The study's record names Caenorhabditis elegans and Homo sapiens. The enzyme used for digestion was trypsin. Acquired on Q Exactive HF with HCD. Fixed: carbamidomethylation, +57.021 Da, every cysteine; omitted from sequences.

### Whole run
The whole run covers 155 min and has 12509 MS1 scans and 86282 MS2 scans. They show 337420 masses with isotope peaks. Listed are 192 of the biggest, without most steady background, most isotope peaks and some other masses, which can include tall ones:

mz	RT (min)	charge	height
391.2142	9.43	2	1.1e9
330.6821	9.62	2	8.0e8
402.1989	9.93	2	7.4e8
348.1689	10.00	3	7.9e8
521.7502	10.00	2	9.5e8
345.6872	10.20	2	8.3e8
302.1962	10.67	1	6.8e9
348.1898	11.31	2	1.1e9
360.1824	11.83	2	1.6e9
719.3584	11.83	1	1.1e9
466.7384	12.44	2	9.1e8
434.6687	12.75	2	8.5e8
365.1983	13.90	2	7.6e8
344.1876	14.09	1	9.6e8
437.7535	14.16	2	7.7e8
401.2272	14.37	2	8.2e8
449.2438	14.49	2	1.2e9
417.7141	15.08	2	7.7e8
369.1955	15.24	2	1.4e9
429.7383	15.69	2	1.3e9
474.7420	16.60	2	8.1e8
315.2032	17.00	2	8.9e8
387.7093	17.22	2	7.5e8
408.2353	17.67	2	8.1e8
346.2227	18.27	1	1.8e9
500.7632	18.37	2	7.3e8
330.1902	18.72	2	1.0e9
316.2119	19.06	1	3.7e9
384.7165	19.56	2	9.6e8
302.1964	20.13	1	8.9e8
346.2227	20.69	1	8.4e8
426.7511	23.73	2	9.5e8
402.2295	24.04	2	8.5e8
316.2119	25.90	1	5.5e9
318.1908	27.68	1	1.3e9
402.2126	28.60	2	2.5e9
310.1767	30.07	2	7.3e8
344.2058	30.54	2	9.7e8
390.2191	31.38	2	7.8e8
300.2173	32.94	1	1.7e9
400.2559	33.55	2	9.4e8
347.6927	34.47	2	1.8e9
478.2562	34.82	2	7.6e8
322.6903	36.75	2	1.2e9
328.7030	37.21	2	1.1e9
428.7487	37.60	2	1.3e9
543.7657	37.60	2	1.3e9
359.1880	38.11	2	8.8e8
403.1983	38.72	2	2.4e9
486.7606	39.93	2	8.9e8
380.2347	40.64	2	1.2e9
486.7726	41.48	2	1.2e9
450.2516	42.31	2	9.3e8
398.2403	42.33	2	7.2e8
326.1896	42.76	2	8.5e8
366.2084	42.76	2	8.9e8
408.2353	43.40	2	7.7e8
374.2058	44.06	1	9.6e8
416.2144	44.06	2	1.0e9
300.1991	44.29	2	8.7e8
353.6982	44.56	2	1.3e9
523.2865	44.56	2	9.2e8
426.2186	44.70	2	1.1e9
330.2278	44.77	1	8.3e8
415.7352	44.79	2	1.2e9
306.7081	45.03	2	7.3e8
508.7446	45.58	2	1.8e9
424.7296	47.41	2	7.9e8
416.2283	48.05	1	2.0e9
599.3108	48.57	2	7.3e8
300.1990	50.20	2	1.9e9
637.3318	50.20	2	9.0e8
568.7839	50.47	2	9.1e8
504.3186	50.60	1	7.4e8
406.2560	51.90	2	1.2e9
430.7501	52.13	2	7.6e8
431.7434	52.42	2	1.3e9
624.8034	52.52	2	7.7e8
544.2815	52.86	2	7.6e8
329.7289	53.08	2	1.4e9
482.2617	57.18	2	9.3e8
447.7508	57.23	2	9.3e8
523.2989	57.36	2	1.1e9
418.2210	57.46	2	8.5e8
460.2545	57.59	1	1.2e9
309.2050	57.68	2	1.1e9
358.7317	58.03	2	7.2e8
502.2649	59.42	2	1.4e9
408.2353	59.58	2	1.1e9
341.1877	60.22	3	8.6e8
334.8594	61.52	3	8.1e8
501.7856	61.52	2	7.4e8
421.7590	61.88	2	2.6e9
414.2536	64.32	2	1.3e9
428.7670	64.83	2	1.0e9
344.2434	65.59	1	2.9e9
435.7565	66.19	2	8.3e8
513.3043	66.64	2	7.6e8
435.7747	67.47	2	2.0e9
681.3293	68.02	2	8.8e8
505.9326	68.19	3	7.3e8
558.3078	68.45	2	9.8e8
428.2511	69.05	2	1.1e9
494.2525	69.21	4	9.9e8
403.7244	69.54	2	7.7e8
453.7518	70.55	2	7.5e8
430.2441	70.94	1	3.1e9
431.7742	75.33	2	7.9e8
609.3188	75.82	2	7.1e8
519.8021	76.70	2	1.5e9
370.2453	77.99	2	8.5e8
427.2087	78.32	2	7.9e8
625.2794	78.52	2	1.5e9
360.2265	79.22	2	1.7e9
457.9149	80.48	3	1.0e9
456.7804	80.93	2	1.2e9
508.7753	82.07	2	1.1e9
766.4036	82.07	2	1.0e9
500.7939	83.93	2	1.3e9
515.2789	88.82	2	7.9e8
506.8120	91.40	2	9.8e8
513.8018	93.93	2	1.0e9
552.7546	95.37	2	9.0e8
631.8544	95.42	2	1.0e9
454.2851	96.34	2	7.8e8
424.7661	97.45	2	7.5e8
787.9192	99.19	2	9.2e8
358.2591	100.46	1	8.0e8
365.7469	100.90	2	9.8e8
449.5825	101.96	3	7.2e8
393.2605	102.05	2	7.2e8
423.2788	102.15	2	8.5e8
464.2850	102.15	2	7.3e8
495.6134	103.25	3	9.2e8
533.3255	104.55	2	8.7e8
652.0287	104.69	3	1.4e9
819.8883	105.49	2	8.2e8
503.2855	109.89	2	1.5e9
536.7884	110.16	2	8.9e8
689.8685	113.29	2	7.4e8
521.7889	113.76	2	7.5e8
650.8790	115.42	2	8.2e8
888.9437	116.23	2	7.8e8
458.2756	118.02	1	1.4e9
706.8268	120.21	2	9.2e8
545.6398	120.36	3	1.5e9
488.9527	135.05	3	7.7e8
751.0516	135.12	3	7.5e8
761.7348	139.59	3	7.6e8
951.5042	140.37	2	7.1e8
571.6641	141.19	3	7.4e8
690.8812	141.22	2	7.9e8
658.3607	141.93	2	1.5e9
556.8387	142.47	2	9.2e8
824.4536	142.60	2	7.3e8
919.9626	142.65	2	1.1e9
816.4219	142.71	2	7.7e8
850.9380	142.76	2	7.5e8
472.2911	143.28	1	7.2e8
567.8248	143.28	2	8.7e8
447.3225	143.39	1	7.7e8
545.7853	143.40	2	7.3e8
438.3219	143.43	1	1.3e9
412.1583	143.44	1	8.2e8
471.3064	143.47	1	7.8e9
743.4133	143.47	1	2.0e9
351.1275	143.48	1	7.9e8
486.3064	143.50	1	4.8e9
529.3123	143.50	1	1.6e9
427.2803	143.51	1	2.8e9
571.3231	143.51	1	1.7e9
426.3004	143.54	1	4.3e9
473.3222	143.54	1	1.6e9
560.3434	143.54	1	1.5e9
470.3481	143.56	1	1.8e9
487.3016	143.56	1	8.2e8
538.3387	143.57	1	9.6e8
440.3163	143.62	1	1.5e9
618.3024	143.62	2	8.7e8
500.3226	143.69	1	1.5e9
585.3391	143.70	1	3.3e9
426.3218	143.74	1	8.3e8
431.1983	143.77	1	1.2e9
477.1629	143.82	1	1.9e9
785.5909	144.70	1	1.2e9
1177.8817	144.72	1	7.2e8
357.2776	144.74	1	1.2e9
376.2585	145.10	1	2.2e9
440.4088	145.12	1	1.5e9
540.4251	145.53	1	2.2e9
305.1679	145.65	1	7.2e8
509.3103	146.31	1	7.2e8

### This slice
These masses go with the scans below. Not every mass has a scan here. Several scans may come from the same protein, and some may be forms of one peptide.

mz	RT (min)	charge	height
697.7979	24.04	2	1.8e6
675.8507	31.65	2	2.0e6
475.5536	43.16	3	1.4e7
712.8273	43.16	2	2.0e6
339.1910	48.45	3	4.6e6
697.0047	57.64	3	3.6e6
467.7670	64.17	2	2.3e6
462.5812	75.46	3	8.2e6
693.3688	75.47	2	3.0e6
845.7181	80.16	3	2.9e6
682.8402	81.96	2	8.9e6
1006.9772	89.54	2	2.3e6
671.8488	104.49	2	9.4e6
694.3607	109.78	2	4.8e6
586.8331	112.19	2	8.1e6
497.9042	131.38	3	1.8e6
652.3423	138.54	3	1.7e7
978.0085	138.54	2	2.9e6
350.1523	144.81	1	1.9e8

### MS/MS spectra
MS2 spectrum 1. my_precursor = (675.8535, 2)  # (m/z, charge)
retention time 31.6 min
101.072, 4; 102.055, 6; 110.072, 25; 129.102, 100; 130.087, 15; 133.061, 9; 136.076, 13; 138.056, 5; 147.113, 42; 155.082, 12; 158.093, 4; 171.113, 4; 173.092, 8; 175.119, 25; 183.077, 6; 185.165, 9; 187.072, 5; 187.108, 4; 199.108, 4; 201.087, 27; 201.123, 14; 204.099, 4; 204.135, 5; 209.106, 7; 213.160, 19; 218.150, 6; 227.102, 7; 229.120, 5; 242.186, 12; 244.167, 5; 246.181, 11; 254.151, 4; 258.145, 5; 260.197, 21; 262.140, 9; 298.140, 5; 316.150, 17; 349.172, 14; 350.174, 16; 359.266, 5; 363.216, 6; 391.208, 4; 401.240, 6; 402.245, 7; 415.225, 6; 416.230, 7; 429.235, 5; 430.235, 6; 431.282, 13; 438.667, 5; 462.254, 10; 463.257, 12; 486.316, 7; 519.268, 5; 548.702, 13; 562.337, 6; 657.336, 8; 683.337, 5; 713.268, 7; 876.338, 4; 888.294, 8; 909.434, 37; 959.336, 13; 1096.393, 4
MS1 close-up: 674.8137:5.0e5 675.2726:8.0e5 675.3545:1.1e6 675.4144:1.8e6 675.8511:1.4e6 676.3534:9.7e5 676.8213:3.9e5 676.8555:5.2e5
What each peak is:
mz,ion
102.055,a1
129.102,y1-H2O
130.087,y1-NH3
136.076,imm. Y
147.113,y1
173.092,a2
183.077,b2-H2O
201.087,b2
201.123,y2-NH3
218.150,y2
519.268,y9++
683.337,y6
909.434,y8
Best hit: EALKPEYSTNAK, probability 0.99
Protein: Putative UDP-glucuronosyltransferase ugt-60 (ugt-60, P34317)

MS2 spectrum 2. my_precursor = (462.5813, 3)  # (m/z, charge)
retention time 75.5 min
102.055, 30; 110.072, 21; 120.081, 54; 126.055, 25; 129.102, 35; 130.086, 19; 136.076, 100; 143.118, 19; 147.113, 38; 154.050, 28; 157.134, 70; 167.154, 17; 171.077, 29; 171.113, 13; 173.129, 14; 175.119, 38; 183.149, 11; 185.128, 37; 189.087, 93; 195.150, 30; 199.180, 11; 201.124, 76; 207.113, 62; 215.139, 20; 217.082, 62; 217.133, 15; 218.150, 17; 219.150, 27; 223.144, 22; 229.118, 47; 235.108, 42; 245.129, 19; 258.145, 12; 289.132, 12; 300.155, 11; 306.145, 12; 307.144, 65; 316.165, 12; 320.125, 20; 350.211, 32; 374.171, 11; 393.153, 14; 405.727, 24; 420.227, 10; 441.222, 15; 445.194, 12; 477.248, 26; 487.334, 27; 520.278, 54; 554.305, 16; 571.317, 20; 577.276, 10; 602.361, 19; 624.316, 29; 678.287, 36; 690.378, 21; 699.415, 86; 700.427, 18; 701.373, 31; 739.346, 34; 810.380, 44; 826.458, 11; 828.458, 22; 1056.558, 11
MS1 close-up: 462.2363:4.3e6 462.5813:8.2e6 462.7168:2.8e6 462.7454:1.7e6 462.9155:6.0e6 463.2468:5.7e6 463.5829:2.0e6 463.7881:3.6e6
What each peak is:
mz,ion
102.055,imm. E
129.102,y1-H2O
130.086,y1-NH3
147.113,y1
189.087,a2
217.082,b2
300.155,internal DAI
350.211,y6++
405.727,y7-H2O++
445.194,b4
487.334,y4
520.278,y9-NH3++
602.361,y5
699.415,y6
828.458,y7
Best hit: SEIDIEPDAIRK, probability 0.99
Protein: DreBriN 1/DreBriN-like (Where Drebrin is from Developmentally REgulated BRaIN protein) family homolog (dbn-1, Q9XUT0)

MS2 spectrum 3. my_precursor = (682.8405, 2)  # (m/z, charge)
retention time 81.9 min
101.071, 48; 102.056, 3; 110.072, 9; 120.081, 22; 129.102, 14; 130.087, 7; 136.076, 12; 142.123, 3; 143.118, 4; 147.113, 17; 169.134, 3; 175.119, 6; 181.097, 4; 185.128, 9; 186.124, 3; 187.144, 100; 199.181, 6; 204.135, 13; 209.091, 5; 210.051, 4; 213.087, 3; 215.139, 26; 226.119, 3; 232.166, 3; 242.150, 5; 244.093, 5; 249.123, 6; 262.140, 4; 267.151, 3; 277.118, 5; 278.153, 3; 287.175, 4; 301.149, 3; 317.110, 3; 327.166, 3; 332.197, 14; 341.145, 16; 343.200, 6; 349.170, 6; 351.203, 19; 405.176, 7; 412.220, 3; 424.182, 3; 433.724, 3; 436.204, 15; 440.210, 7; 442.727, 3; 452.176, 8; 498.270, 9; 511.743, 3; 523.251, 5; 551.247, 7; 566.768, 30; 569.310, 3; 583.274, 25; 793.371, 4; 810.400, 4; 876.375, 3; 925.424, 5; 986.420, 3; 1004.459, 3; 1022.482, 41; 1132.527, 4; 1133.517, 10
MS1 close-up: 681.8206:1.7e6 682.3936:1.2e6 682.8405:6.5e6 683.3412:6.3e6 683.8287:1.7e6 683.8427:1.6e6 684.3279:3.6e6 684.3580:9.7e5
What each peak is:
mz,ion
101.071,imm. Q
120.081,imm. F
129.102,y1-H2O
130.087,y1-NH3
147.113,y1
187.144,a2
213.087,internal PD
215.139,b2
226.119,internal QP
242.150,internal IQ
244.093,internal DQ
262.140,y2
341.145,internal QPD
343.200,b3
349.170,y3
436.204,y4
511.743,y9++
566.768,y10-H2O++
583.274,y5
793.371,y7-NH3
810.400,y7
925.424,y8
1022.482,y9
1132.527,y10-H2O
1133.517,y10-NH3
Best hit: TIQPDQVFSSDK, probability 0.99
Protein: Zinc phosphodiesterase ELAC protein 2 homolog (hoe-1, O44476)

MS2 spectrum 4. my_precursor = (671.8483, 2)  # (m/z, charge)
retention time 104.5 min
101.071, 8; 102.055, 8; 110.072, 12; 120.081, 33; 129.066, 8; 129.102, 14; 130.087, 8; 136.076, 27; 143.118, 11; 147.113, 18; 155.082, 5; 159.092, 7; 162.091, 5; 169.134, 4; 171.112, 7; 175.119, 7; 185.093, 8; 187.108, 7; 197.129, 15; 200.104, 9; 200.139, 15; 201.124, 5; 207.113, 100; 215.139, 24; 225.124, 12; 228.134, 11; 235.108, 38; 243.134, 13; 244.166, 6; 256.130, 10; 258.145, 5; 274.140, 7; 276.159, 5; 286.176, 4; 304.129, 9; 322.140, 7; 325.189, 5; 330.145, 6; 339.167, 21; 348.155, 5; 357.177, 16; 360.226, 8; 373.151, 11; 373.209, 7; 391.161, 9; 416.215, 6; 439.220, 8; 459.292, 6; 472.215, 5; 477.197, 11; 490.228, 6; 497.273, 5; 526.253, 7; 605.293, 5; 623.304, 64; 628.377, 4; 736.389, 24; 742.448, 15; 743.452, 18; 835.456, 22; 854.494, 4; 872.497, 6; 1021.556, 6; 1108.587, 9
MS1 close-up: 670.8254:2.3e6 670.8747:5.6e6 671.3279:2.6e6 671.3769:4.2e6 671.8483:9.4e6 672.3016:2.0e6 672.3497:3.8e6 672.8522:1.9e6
What each peak is:
mz,ion
102.055,imm. E
120.081,imm. F
129.102,y1-H2O
130.087,y1-NH3
136.076,imm. Y
147.113,y1
185.093,internal PS
187.108,internal SV
207.113,a2
235.108,b2
256.130,internal SSV-H2O
258.145,y2-H2O
274.140,internal SSV
276.159,y2
286.176,internal SVV
304.129,b3-H2O
322.140,b3
330.145,internal PSY-H2O
348.155,internal PSY
373.209,internal SSVV
391.161,b4-H2O
439.220,y3
477.197,internal PSYE
490.228,b5-H2O
526.253,y4
605.293,y5-H2O
623.304,y5
736.389,y6
835.456,y7
1021.556,y9
1108.587,y10
Best hit: SFSSVVLPSYEK, probability 0.99
Protein: CUB domain-containing protein (C47D12.5, Q18665)
Further peaks fit a co-eluting peptide: ELNIEPSVVNVK, charge 2, m/z 670.88; its peaks: b2 243.134, b3 357.177, y3 360.226, y4 459.292, y7 742.448

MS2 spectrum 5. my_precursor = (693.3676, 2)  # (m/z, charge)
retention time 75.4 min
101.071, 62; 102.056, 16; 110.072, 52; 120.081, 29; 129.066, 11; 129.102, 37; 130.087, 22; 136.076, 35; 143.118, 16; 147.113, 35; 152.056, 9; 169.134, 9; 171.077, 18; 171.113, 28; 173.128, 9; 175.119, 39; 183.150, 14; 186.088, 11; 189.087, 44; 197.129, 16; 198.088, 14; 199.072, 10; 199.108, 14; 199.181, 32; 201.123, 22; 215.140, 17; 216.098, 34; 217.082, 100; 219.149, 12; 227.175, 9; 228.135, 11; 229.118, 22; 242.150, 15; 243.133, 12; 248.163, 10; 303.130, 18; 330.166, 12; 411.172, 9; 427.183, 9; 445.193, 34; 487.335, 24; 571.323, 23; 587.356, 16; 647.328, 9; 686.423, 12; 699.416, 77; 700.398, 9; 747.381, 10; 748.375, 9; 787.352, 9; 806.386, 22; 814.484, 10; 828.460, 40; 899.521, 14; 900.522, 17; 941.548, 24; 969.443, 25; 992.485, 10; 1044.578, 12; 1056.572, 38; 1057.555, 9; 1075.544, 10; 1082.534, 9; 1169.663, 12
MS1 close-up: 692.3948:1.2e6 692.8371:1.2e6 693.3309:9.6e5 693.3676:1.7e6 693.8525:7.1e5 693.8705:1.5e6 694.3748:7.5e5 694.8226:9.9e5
The same neutral mass as scan 2, in a different charge state and at about the same time. Recurring here: scan 2's b2, b4, y1, y4, y6 and y7.
What each peak is:
mz,ion
102.056,imm. E
129.102,y1-H2O
130.087,y1-NH3
147.113,y1
189.087,a2
199.072,b2-H2O
217.082,b2
330.166,b3
427.183,b4-H2O
445.193,b4
487.335,y4
699.416,y6
828.460,y7
941.548,y8
1056.572,y9
1169.663,y10
Best hit: SEIDIEPDAIRK, probability 0.99
Protein: DreBriN 1/DreBriN-like (Where Drebrin is from Developmentally REgulated BRaIN protein) family homolog (dbn-1, Q9XUT0)

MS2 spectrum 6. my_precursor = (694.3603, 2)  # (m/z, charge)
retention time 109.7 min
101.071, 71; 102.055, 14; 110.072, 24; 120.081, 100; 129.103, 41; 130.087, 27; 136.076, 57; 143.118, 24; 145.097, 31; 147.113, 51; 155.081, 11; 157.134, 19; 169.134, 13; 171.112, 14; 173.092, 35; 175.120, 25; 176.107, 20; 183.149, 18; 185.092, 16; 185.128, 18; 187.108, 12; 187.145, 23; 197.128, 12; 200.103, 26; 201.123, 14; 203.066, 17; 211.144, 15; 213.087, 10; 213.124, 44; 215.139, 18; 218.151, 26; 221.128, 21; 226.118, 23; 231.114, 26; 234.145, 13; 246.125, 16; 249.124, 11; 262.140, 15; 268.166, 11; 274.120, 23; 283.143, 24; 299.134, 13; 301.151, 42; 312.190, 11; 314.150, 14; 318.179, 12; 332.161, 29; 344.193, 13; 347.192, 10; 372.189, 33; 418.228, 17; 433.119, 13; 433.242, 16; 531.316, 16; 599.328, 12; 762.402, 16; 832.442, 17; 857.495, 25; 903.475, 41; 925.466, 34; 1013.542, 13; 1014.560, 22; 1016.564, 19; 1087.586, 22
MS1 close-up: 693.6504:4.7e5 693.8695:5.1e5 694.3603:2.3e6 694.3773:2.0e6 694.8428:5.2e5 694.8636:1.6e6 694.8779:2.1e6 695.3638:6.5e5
What each peak is:
mz,ion
101.071,imm. Q
120.081,imm. F
129.103,y1-H2O
130.087,y1-NH3
136.076,imm. Y
147.113,y1
221.128,a2
231.114,b2-H2O
234.145,y2
249.124,b2
332.161,b3-H2O
344.193,y3-H2O
433.242,y4
762.402,y7
925.466,y8
Best hit: FTTLYDTLAQSK, probability 0.99
Protein: BTB domain-containing protein (CELE_F46G10.1, Q20476)
Further peaks fit a co-eluting peptide: TAQAIADSVLAEAK, charge 2, m/z 694.38; its peaks: b2 173.092, y2 218.151, b3 301.151, y3 347.192, b4 372.189, y4 418.228, y5 531.316, y8 832.442, y9 903.475, y10 1016.564

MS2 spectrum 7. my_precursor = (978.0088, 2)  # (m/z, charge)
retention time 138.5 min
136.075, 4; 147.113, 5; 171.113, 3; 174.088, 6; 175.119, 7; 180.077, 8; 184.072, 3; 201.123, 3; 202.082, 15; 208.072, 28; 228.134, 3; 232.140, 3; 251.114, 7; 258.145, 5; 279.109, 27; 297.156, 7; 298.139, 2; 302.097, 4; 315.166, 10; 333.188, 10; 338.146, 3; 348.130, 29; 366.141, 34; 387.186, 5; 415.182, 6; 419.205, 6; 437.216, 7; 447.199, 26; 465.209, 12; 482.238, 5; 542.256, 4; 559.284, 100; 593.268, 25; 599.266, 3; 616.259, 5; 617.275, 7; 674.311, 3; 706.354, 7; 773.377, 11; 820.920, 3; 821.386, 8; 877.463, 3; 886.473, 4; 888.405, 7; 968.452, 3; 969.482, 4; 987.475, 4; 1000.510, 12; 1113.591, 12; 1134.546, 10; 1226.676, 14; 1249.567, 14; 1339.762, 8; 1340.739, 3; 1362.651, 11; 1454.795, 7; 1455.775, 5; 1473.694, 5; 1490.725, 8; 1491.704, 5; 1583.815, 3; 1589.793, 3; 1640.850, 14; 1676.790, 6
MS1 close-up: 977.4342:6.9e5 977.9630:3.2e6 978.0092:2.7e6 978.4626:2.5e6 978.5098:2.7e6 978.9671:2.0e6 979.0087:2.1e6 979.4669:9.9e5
What each peak is:
mz,ion
147.113,y1
174.088,a2
184.072,b2-H2O
202.082,b2
258.145,y2-H2O
297.156,b3-H2O
298.139,b3-NH3
302.097,internal GED
315.166,b3
387.186,y3-H2O
415.182,internal LGED
599.266,y5-H2O
616.259,b6
617.275,y5
773.377,y6
820.920,y14++
877.463,y15++
886.473,y7
969.482,p-NH3++
1000.510,y8
1113.591,y9
1226.676,y10
1339.762,y11
1454.795,y12
1583.815,y13
1640.850,y14
Best hit: NSLGEDILLNLRPDEEK, probability 0.99
Protein: Eukaryotic peptide chain release factor subunit 1 (erfa-1, O16520)

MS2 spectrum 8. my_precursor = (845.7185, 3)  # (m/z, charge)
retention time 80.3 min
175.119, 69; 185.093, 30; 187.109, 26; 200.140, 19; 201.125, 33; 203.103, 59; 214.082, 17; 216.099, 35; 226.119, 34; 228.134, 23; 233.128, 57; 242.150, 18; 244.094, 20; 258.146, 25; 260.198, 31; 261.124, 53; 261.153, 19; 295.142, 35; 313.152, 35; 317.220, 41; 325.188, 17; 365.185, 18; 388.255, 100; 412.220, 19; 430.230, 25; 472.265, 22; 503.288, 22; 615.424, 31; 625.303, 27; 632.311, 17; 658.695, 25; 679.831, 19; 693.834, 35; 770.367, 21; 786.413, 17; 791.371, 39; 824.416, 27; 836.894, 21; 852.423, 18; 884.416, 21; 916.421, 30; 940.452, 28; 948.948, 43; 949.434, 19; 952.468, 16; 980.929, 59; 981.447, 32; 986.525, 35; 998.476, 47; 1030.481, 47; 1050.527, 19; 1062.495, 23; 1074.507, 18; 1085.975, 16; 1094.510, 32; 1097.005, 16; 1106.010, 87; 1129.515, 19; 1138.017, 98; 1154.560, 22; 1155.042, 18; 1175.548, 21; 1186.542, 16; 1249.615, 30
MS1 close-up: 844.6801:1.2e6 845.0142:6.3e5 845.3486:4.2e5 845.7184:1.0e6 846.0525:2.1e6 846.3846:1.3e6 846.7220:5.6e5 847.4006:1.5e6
What each peak is:
mz,ion
233.128,a2
242.150,internal AGL
244.094,internal DAG
260.198,y2
261.124,b2
295.142,internal PSQ-H2O
313.152,internal PSQ
317.220,y3
388.255,y4
412.220,internal PSQV
503.288,y5
625.303,b10++
791.371,y20+++
884.416,y15-CH4SO++
916.421,y15++
980.929,y16++
998.476,y17-CH4SO++
1030.481,y17++
1085.975,y18-NH3++
1094.510,y18++
1129.515,y19-NH3++
1138.017,y19++
1186.542,y20++
Best hit: YPSQVEERPYTM[Oxidation]ENYEDAGLK, probability 0.99
Protein: Zinc phosphodiesterase ELAC protein 2 homolog (hoe-1, O44476)

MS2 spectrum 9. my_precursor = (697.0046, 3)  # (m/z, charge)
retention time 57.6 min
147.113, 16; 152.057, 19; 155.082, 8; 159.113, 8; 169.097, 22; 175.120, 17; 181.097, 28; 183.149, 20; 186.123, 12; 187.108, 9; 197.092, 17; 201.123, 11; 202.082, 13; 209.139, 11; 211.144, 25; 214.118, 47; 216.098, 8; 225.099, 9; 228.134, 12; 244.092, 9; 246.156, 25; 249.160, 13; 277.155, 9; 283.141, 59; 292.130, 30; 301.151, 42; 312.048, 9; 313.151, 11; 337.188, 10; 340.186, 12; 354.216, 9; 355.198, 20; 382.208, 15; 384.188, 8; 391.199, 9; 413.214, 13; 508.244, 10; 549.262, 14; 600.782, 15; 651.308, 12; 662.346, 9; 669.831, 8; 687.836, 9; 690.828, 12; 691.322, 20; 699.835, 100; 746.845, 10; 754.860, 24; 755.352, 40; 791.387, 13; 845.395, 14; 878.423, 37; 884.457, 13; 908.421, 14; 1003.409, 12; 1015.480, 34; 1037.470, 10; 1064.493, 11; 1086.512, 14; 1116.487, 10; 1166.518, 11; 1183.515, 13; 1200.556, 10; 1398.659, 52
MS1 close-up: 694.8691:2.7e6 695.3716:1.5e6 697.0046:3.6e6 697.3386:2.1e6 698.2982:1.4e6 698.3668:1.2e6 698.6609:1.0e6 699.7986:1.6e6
What each peak is:
mz,ion
159.113,internal SV-CO
169.097,internal SV-H2O
175.120,y1
186.123,a2
187.108,internal SV
197.092,b2-NH3
201.123,internal LS
202.082,internal NS
214.118,b2
216.098,internal TN
225.099,internal HS
246.156,y2
283.141,b3-H2O
292.130,internal YQ
301.151,b3
313.151,internal PTN
382.208,b4-H2O
384.188,internal PTNA
391.199,internal VYQ
508.244,y9++
549.262,y5
600.782,y11++
651.308,y12++
662.346,y6
690.828,y13-H2O++
691.322,p-NH3+++
699.835,y13++
754.860,y14-H2O++
755.352,y14-NH3++
791.387,y7
845.395,y15++
878.423,y8
1015.480,y9
1086.512,y10
1200.556,y11
1398.659,y13
Best hit: VNSVYQPTNAHSELSSEAR, probability 0.99
Protein: DreBriN 1/DreBriN-like (Where Drebrin is from Developmentally REgulated BRaIN protein) family homolog (dbn-1, Q9XUT0)

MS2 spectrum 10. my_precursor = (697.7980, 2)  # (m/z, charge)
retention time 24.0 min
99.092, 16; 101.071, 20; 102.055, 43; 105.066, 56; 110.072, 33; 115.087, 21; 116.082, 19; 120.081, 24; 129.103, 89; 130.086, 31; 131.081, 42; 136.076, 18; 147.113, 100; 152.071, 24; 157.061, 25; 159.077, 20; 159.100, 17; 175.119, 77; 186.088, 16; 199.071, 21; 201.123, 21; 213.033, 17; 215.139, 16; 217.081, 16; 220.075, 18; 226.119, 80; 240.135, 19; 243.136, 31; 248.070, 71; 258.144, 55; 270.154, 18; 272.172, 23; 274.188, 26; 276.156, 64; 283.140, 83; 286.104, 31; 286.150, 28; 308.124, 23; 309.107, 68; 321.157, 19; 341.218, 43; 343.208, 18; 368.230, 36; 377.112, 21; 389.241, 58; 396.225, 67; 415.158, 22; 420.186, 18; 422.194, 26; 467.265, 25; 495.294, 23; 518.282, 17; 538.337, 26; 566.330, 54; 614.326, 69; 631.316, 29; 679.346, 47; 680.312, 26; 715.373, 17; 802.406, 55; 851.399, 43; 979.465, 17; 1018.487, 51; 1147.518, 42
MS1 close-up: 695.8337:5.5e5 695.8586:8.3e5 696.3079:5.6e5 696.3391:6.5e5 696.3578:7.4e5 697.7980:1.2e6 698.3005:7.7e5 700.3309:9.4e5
What each peak is:
mz,ion
102.055,imm. E
175.119,y1
220.075,a2
248.070,b2
274.188,y2
377.112,b3
614.326,y5
715.373,y6
802.406,y7
1018.487,y9
1147.518,y10
Best hit: SCESESTPNEVR, probability 0.99
Protein: VASt domain-containing protein (CELE_ZC328.3, H2L0J6)

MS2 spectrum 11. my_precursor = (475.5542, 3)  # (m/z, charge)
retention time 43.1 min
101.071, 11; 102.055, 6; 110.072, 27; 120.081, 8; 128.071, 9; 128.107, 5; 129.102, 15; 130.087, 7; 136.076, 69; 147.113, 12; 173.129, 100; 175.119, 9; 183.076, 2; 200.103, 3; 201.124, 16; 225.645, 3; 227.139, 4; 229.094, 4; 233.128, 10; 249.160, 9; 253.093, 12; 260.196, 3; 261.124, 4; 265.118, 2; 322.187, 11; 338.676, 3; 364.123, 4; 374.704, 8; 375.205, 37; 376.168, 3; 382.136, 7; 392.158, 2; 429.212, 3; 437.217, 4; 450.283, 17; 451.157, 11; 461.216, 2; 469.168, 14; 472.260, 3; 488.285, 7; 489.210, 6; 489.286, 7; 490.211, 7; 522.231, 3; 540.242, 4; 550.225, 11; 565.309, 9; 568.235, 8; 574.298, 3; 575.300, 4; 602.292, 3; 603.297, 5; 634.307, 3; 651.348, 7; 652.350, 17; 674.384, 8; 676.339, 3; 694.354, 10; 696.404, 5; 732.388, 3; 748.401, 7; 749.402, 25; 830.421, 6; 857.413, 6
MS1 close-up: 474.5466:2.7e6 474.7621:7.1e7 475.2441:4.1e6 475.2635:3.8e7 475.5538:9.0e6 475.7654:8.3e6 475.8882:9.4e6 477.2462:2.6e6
What each peak is:
mz,ion
102.055,imm. E
110.072,imm. H
120.081,imm. F
129.102,y1-H2O
130.087,y1-NH3
136.076,imm. Y
147.113,y1
225.645,y3++
253.093,b2
338.676,y5-H2O++
364.123,b3-H2O
382.136,b3
429.212,y6++
450.283,y3
451.157,b4-H2O
469.168,b4
540.242,a5
550.225,b5-H2O
565.309,y4
568.235,b5
676.339,y5-H2O
694.354,y5
857.413,y6
Best hit: HDESVYEDFRK, probability 0.99
Protein: Putative UDP-glucuronosyltransferase ugt-60 (ugt-60, P34317)

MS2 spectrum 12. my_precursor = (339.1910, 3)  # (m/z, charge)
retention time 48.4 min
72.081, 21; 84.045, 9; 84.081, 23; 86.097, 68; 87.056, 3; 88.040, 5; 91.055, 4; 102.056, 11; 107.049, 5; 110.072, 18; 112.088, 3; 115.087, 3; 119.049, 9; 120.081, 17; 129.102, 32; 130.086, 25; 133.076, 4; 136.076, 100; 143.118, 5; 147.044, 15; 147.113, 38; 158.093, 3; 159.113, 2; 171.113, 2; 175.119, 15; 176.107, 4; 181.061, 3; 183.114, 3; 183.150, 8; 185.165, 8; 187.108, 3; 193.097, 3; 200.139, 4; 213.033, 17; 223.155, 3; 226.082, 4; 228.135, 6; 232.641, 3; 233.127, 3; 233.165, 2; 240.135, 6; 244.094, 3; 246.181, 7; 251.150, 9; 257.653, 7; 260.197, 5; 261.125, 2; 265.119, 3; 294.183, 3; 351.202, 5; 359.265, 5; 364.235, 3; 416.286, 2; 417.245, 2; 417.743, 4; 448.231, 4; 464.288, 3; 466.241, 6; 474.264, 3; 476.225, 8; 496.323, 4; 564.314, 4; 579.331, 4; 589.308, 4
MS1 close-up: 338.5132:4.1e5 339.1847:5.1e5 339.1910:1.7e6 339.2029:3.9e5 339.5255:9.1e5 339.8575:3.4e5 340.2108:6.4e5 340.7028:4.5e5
What each peak is:
mz,ion
72.081,imm. V
84.045,imm. E-H2O
84.081,imm. K-NH3
86.097,imm. L/I
87.056,imm. N
102.056,imm. E
110.072,imm. H
129.102,y1-H2O
130.086,y1-NH3
136.076,imm. Y
147.113,y1
200.139,internal NL-CO
223.155,internal LH-CO
226.082,internal EN-H2O
228.135,internal NL
244.094,internal EN
246.181,y2
251.150,internal LH
265.119,a2
359.265,y3
364.235,internal LHL
417.743,y7-H2O++
496.323,y4
Best hit: YENLHLVK, probability 0.95
Protein: Putative UDP-glucuronosyltransferase ugt-60 (ugt-60, P34317)

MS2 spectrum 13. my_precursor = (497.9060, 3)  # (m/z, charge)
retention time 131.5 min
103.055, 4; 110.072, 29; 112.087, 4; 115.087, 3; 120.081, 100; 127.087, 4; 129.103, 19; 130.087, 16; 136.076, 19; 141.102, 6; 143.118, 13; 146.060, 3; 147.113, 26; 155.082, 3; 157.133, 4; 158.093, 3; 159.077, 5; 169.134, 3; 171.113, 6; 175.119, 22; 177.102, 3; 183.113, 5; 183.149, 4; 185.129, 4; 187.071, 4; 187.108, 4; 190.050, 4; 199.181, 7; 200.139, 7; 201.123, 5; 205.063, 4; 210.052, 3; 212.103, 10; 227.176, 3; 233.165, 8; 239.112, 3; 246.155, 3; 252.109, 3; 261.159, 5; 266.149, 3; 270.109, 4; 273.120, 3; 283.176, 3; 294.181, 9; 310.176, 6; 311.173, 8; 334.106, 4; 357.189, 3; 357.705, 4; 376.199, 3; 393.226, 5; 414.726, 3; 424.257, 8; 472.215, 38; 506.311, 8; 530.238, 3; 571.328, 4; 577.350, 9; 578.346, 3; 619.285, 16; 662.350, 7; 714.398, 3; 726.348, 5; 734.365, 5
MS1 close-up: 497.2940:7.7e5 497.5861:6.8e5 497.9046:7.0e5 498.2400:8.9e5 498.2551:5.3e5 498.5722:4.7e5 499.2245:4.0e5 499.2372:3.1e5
What each peak is:
mz,ion
112.087,imm. R-NH3
120.081,imm. F
129.103,y1-H2O
130.087,y1-NH3
147.113,y1
294.181,y2
334.106,internal GM[Oxidation]E
357.189,b3
472.215,b4
619.285,b5
662.350,y6-CH4SO
726.348,y6
Best hit: READFFGM[Oxidation]EVFK, probability 0.98
Protein: BTB domain-containing protein (CELE_F46G10.1, Q20476)

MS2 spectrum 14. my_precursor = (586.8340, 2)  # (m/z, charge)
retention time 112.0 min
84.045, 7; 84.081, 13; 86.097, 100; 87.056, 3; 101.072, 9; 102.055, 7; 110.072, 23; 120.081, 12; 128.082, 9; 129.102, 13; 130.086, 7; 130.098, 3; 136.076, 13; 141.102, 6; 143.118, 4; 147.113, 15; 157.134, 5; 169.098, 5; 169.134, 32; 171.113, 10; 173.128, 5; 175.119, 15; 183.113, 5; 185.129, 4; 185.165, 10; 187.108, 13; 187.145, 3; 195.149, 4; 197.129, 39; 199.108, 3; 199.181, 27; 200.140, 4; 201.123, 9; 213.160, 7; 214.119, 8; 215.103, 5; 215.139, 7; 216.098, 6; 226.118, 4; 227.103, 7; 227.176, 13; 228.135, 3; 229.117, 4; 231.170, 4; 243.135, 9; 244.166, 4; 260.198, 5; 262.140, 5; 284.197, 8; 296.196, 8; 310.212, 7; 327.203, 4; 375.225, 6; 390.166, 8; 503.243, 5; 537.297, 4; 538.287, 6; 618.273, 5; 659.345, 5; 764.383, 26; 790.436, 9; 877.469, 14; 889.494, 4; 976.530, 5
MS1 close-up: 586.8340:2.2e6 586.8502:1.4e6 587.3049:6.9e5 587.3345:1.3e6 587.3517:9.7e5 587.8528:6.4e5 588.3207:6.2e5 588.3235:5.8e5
What each peak is:
mz,ion
84.045,imm. E-H2O
84.081,imm. K-NH3
86.097,imm. L/I
102.055,imm. E
129.102,y1-H2O
130.086,y1-NH3
136.076,imm. Y
147.113,y1
169.134,a2
185.165,internal VL-CO
197.129,b2
199.108,internal PE-CO
201.123,internal LD-CO
213.160,internal VL
227.103,internal PE
229.117,internal LD
262.140,y2
296.196,b3
310.212,internal PVL
375.225,y3
390.166,internal PEY
537.297,y9++
538.287,y4
618.273,internal PEYLD
764.383,y6
877.469,y7
976.530,y8
Best hit: VPVLPEYLDK, probability 0.99
Protein: Zinc phosphodiesterase ELAC protein 2 homolog (hoe-1, O44476)

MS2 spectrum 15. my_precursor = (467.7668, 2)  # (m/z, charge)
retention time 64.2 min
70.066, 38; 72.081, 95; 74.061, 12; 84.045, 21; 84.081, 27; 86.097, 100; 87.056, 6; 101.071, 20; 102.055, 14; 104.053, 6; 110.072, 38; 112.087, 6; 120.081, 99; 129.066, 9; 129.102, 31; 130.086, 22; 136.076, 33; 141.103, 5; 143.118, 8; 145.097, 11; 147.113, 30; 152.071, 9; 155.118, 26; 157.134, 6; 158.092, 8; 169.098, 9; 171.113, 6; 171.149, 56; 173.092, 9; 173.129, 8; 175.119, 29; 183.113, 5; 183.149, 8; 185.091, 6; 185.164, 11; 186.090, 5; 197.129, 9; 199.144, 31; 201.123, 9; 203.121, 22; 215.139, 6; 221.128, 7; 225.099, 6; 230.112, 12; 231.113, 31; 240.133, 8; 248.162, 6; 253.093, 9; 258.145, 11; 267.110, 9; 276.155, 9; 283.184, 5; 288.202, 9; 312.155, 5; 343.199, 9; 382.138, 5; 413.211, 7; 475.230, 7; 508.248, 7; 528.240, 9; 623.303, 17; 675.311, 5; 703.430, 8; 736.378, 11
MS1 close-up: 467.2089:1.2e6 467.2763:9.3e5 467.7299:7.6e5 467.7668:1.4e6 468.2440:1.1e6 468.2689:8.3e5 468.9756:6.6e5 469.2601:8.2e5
Compared with scan 4, the neutral mass is about 408.16 Da lighter. Recurring here: that scan's y1, y2 and y5.
What each peak is:
mz,ion
70.066,imm. P
72.081,imm. V
84.045,imm. E-H2O
84.081,imm. K-NH3
86.097,imm. L/I
102.055,imm. E
129.102,y1-H2O
130.086,y1-NH3
136.076,imm. Y
147.113,y1
171.149,a2
185.091,internal PS
199.144,b2
258.145,y2-H2O
276.155,y2
312.155,y5++
623.303,y5
Best hit: VVLPSYEK, probability 0.50
Protein: CUB domain-containing protein (C47D12.5, Q18665), if the peptide is right

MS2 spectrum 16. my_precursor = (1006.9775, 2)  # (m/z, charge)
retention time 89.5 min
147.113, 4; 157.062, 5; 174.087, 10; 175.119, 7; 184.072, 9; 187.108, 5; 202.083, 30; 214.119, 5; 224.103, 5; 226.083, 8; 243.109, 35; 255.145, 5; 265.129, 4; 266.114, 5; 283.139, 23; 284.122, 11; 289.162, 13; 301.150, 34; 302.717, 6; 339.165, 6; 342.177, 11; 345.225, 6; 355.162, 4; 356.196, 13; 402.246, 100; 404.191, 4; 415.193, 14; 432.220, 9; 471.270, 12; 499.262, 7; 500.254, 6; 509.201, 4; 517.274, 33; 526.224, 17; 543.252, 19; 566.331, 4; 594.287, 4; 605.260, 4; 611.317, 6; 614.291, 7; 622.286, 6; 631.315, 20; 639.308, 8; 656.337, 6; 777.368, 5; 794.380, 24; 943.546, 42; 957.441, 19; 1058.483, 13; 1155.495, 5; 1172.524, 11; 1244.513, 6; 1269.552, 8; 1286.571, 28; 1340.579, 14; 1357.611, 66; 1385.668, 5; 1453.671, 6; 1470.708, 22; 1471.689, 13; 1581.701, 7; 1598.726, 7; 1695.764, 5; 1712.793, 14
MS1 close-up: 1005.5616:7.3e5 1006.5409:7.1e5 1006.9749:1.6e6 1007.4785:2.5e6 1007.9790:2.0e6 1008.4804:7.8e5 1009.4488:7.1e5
What each peak is:
mz,ion
174.087,a2
184.072,b2-H2O
187.108,internal SV
202.083,b2
214.119,internal VN
243.109,internal NQ
283.139,b3-H2O
284.122,b3-NH3
301.150,b3
342.177,internal VNQ
345.225,y3
402.246,y4
415.193,b4
500.254,y5-NH3
517.274,y5
526.224,b5-NH3
543.252,b5
614.291,y6-NH3
631.315,y6
639.308,b6-NH3
656.337,b6
794.380,y7
957.441,y8
1058.483,y9
1155.495,y10-NH3
1172.524,y10
1269.552,y11-NH3
1286.571,y11
1340.579,y12-NH3
1357.611,y12
1453.671,y13-NH3
1470.708,y13
1695.764,y15-NH3
1712.793,y15
Best hit: NSVNQIANNTYYNN[Deamidated]GGRI, probability 0.99
Protein: BTB domain-containing protein (CELE_F46G10.1, Q20476)

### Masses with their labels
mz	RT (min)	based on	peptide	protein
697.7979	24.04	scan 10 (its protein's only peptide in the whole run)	SCESESTPNEVR	VASt domain-containing protein (H2L0J6) (rests on one peptide)
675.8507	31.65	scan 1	EALKPEYSTNAK	ugt-60
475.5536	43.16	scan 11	HDESVYEDFRK	ugt-60
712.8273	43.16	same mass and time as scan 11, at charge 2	HDESVYEDFRK	ugt-60
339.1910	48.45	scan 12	YENLHLVK	ugt-60
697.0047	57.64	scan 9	VNSVYQPTNAHSELSSEAR	dbn-1
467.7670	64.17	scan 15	VVLPSYEK (uncertain)	C47D12.5, if the peptide is right
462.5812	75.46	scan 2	SEIDIEPDAIRK	dbn-1
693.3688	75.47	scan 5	SEIDIEPDAIRK	dbn-1
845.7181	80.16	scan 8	YPSQVEERPYTM[Oxidation]ENYEDAGLK	hoe-1
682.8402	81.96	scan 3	TIQPDQVFSSDK	hoe-1
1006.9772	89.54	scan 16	NSVNQIANNTYYNN[Deamidated]GGRI	BTB domain-containing protein (Q20476)
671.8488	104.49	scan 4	SFSSVVLPSYEK	C47D12.5
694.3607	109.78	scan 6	FTTLYDTLAQSK	BTB domain-containing protein (Q20476)
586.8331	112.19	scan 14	VPVLPEYLDK	hoe-1
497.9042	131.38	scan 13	READFFGM[Oxidation]EVFK	BTB domain-containing protein (Q20476)
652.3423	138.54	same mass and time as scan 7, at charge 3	NSLGEDILLNLRPDEEK	erfa-1
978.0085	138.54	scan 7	NSLGEDILLNLRPDEEK	erfa-1
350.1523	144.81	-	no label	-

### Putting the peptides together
- Scans 1, 11 and 12: 3 peptides of Putative UDP-glucuronosyltransferase ugt-60 (ugt-60, P34317). These scans cover residues 124-134, 350-357 and 433-444 of its 507 residues.
- Scans 2, 5 and 9: 2 peptides of DreBriN 1/DreBriN-like (Where Drebrin is from Developmentally REgulated BRaIN protein) family homolog (dbn-1, Q9XUT0). These scans cover residues 119-130 and 154-172 of its 643 residues.
- Scans 3, 8 and 14: 3 peptides of Zinc phosphodiesterase ELAC protein 2 homolog (hoe-1, O44476). These scans cover residues 204-224, 298-309 and 763-772 of its 833 residues.
- Scans 6, 13 and 16: 3 peptides of BTB domain-containing protein (CELE_F46G10.1, Q20476). These scans cover residues 45-56, 124-135 and 161-178 of its 178 residues.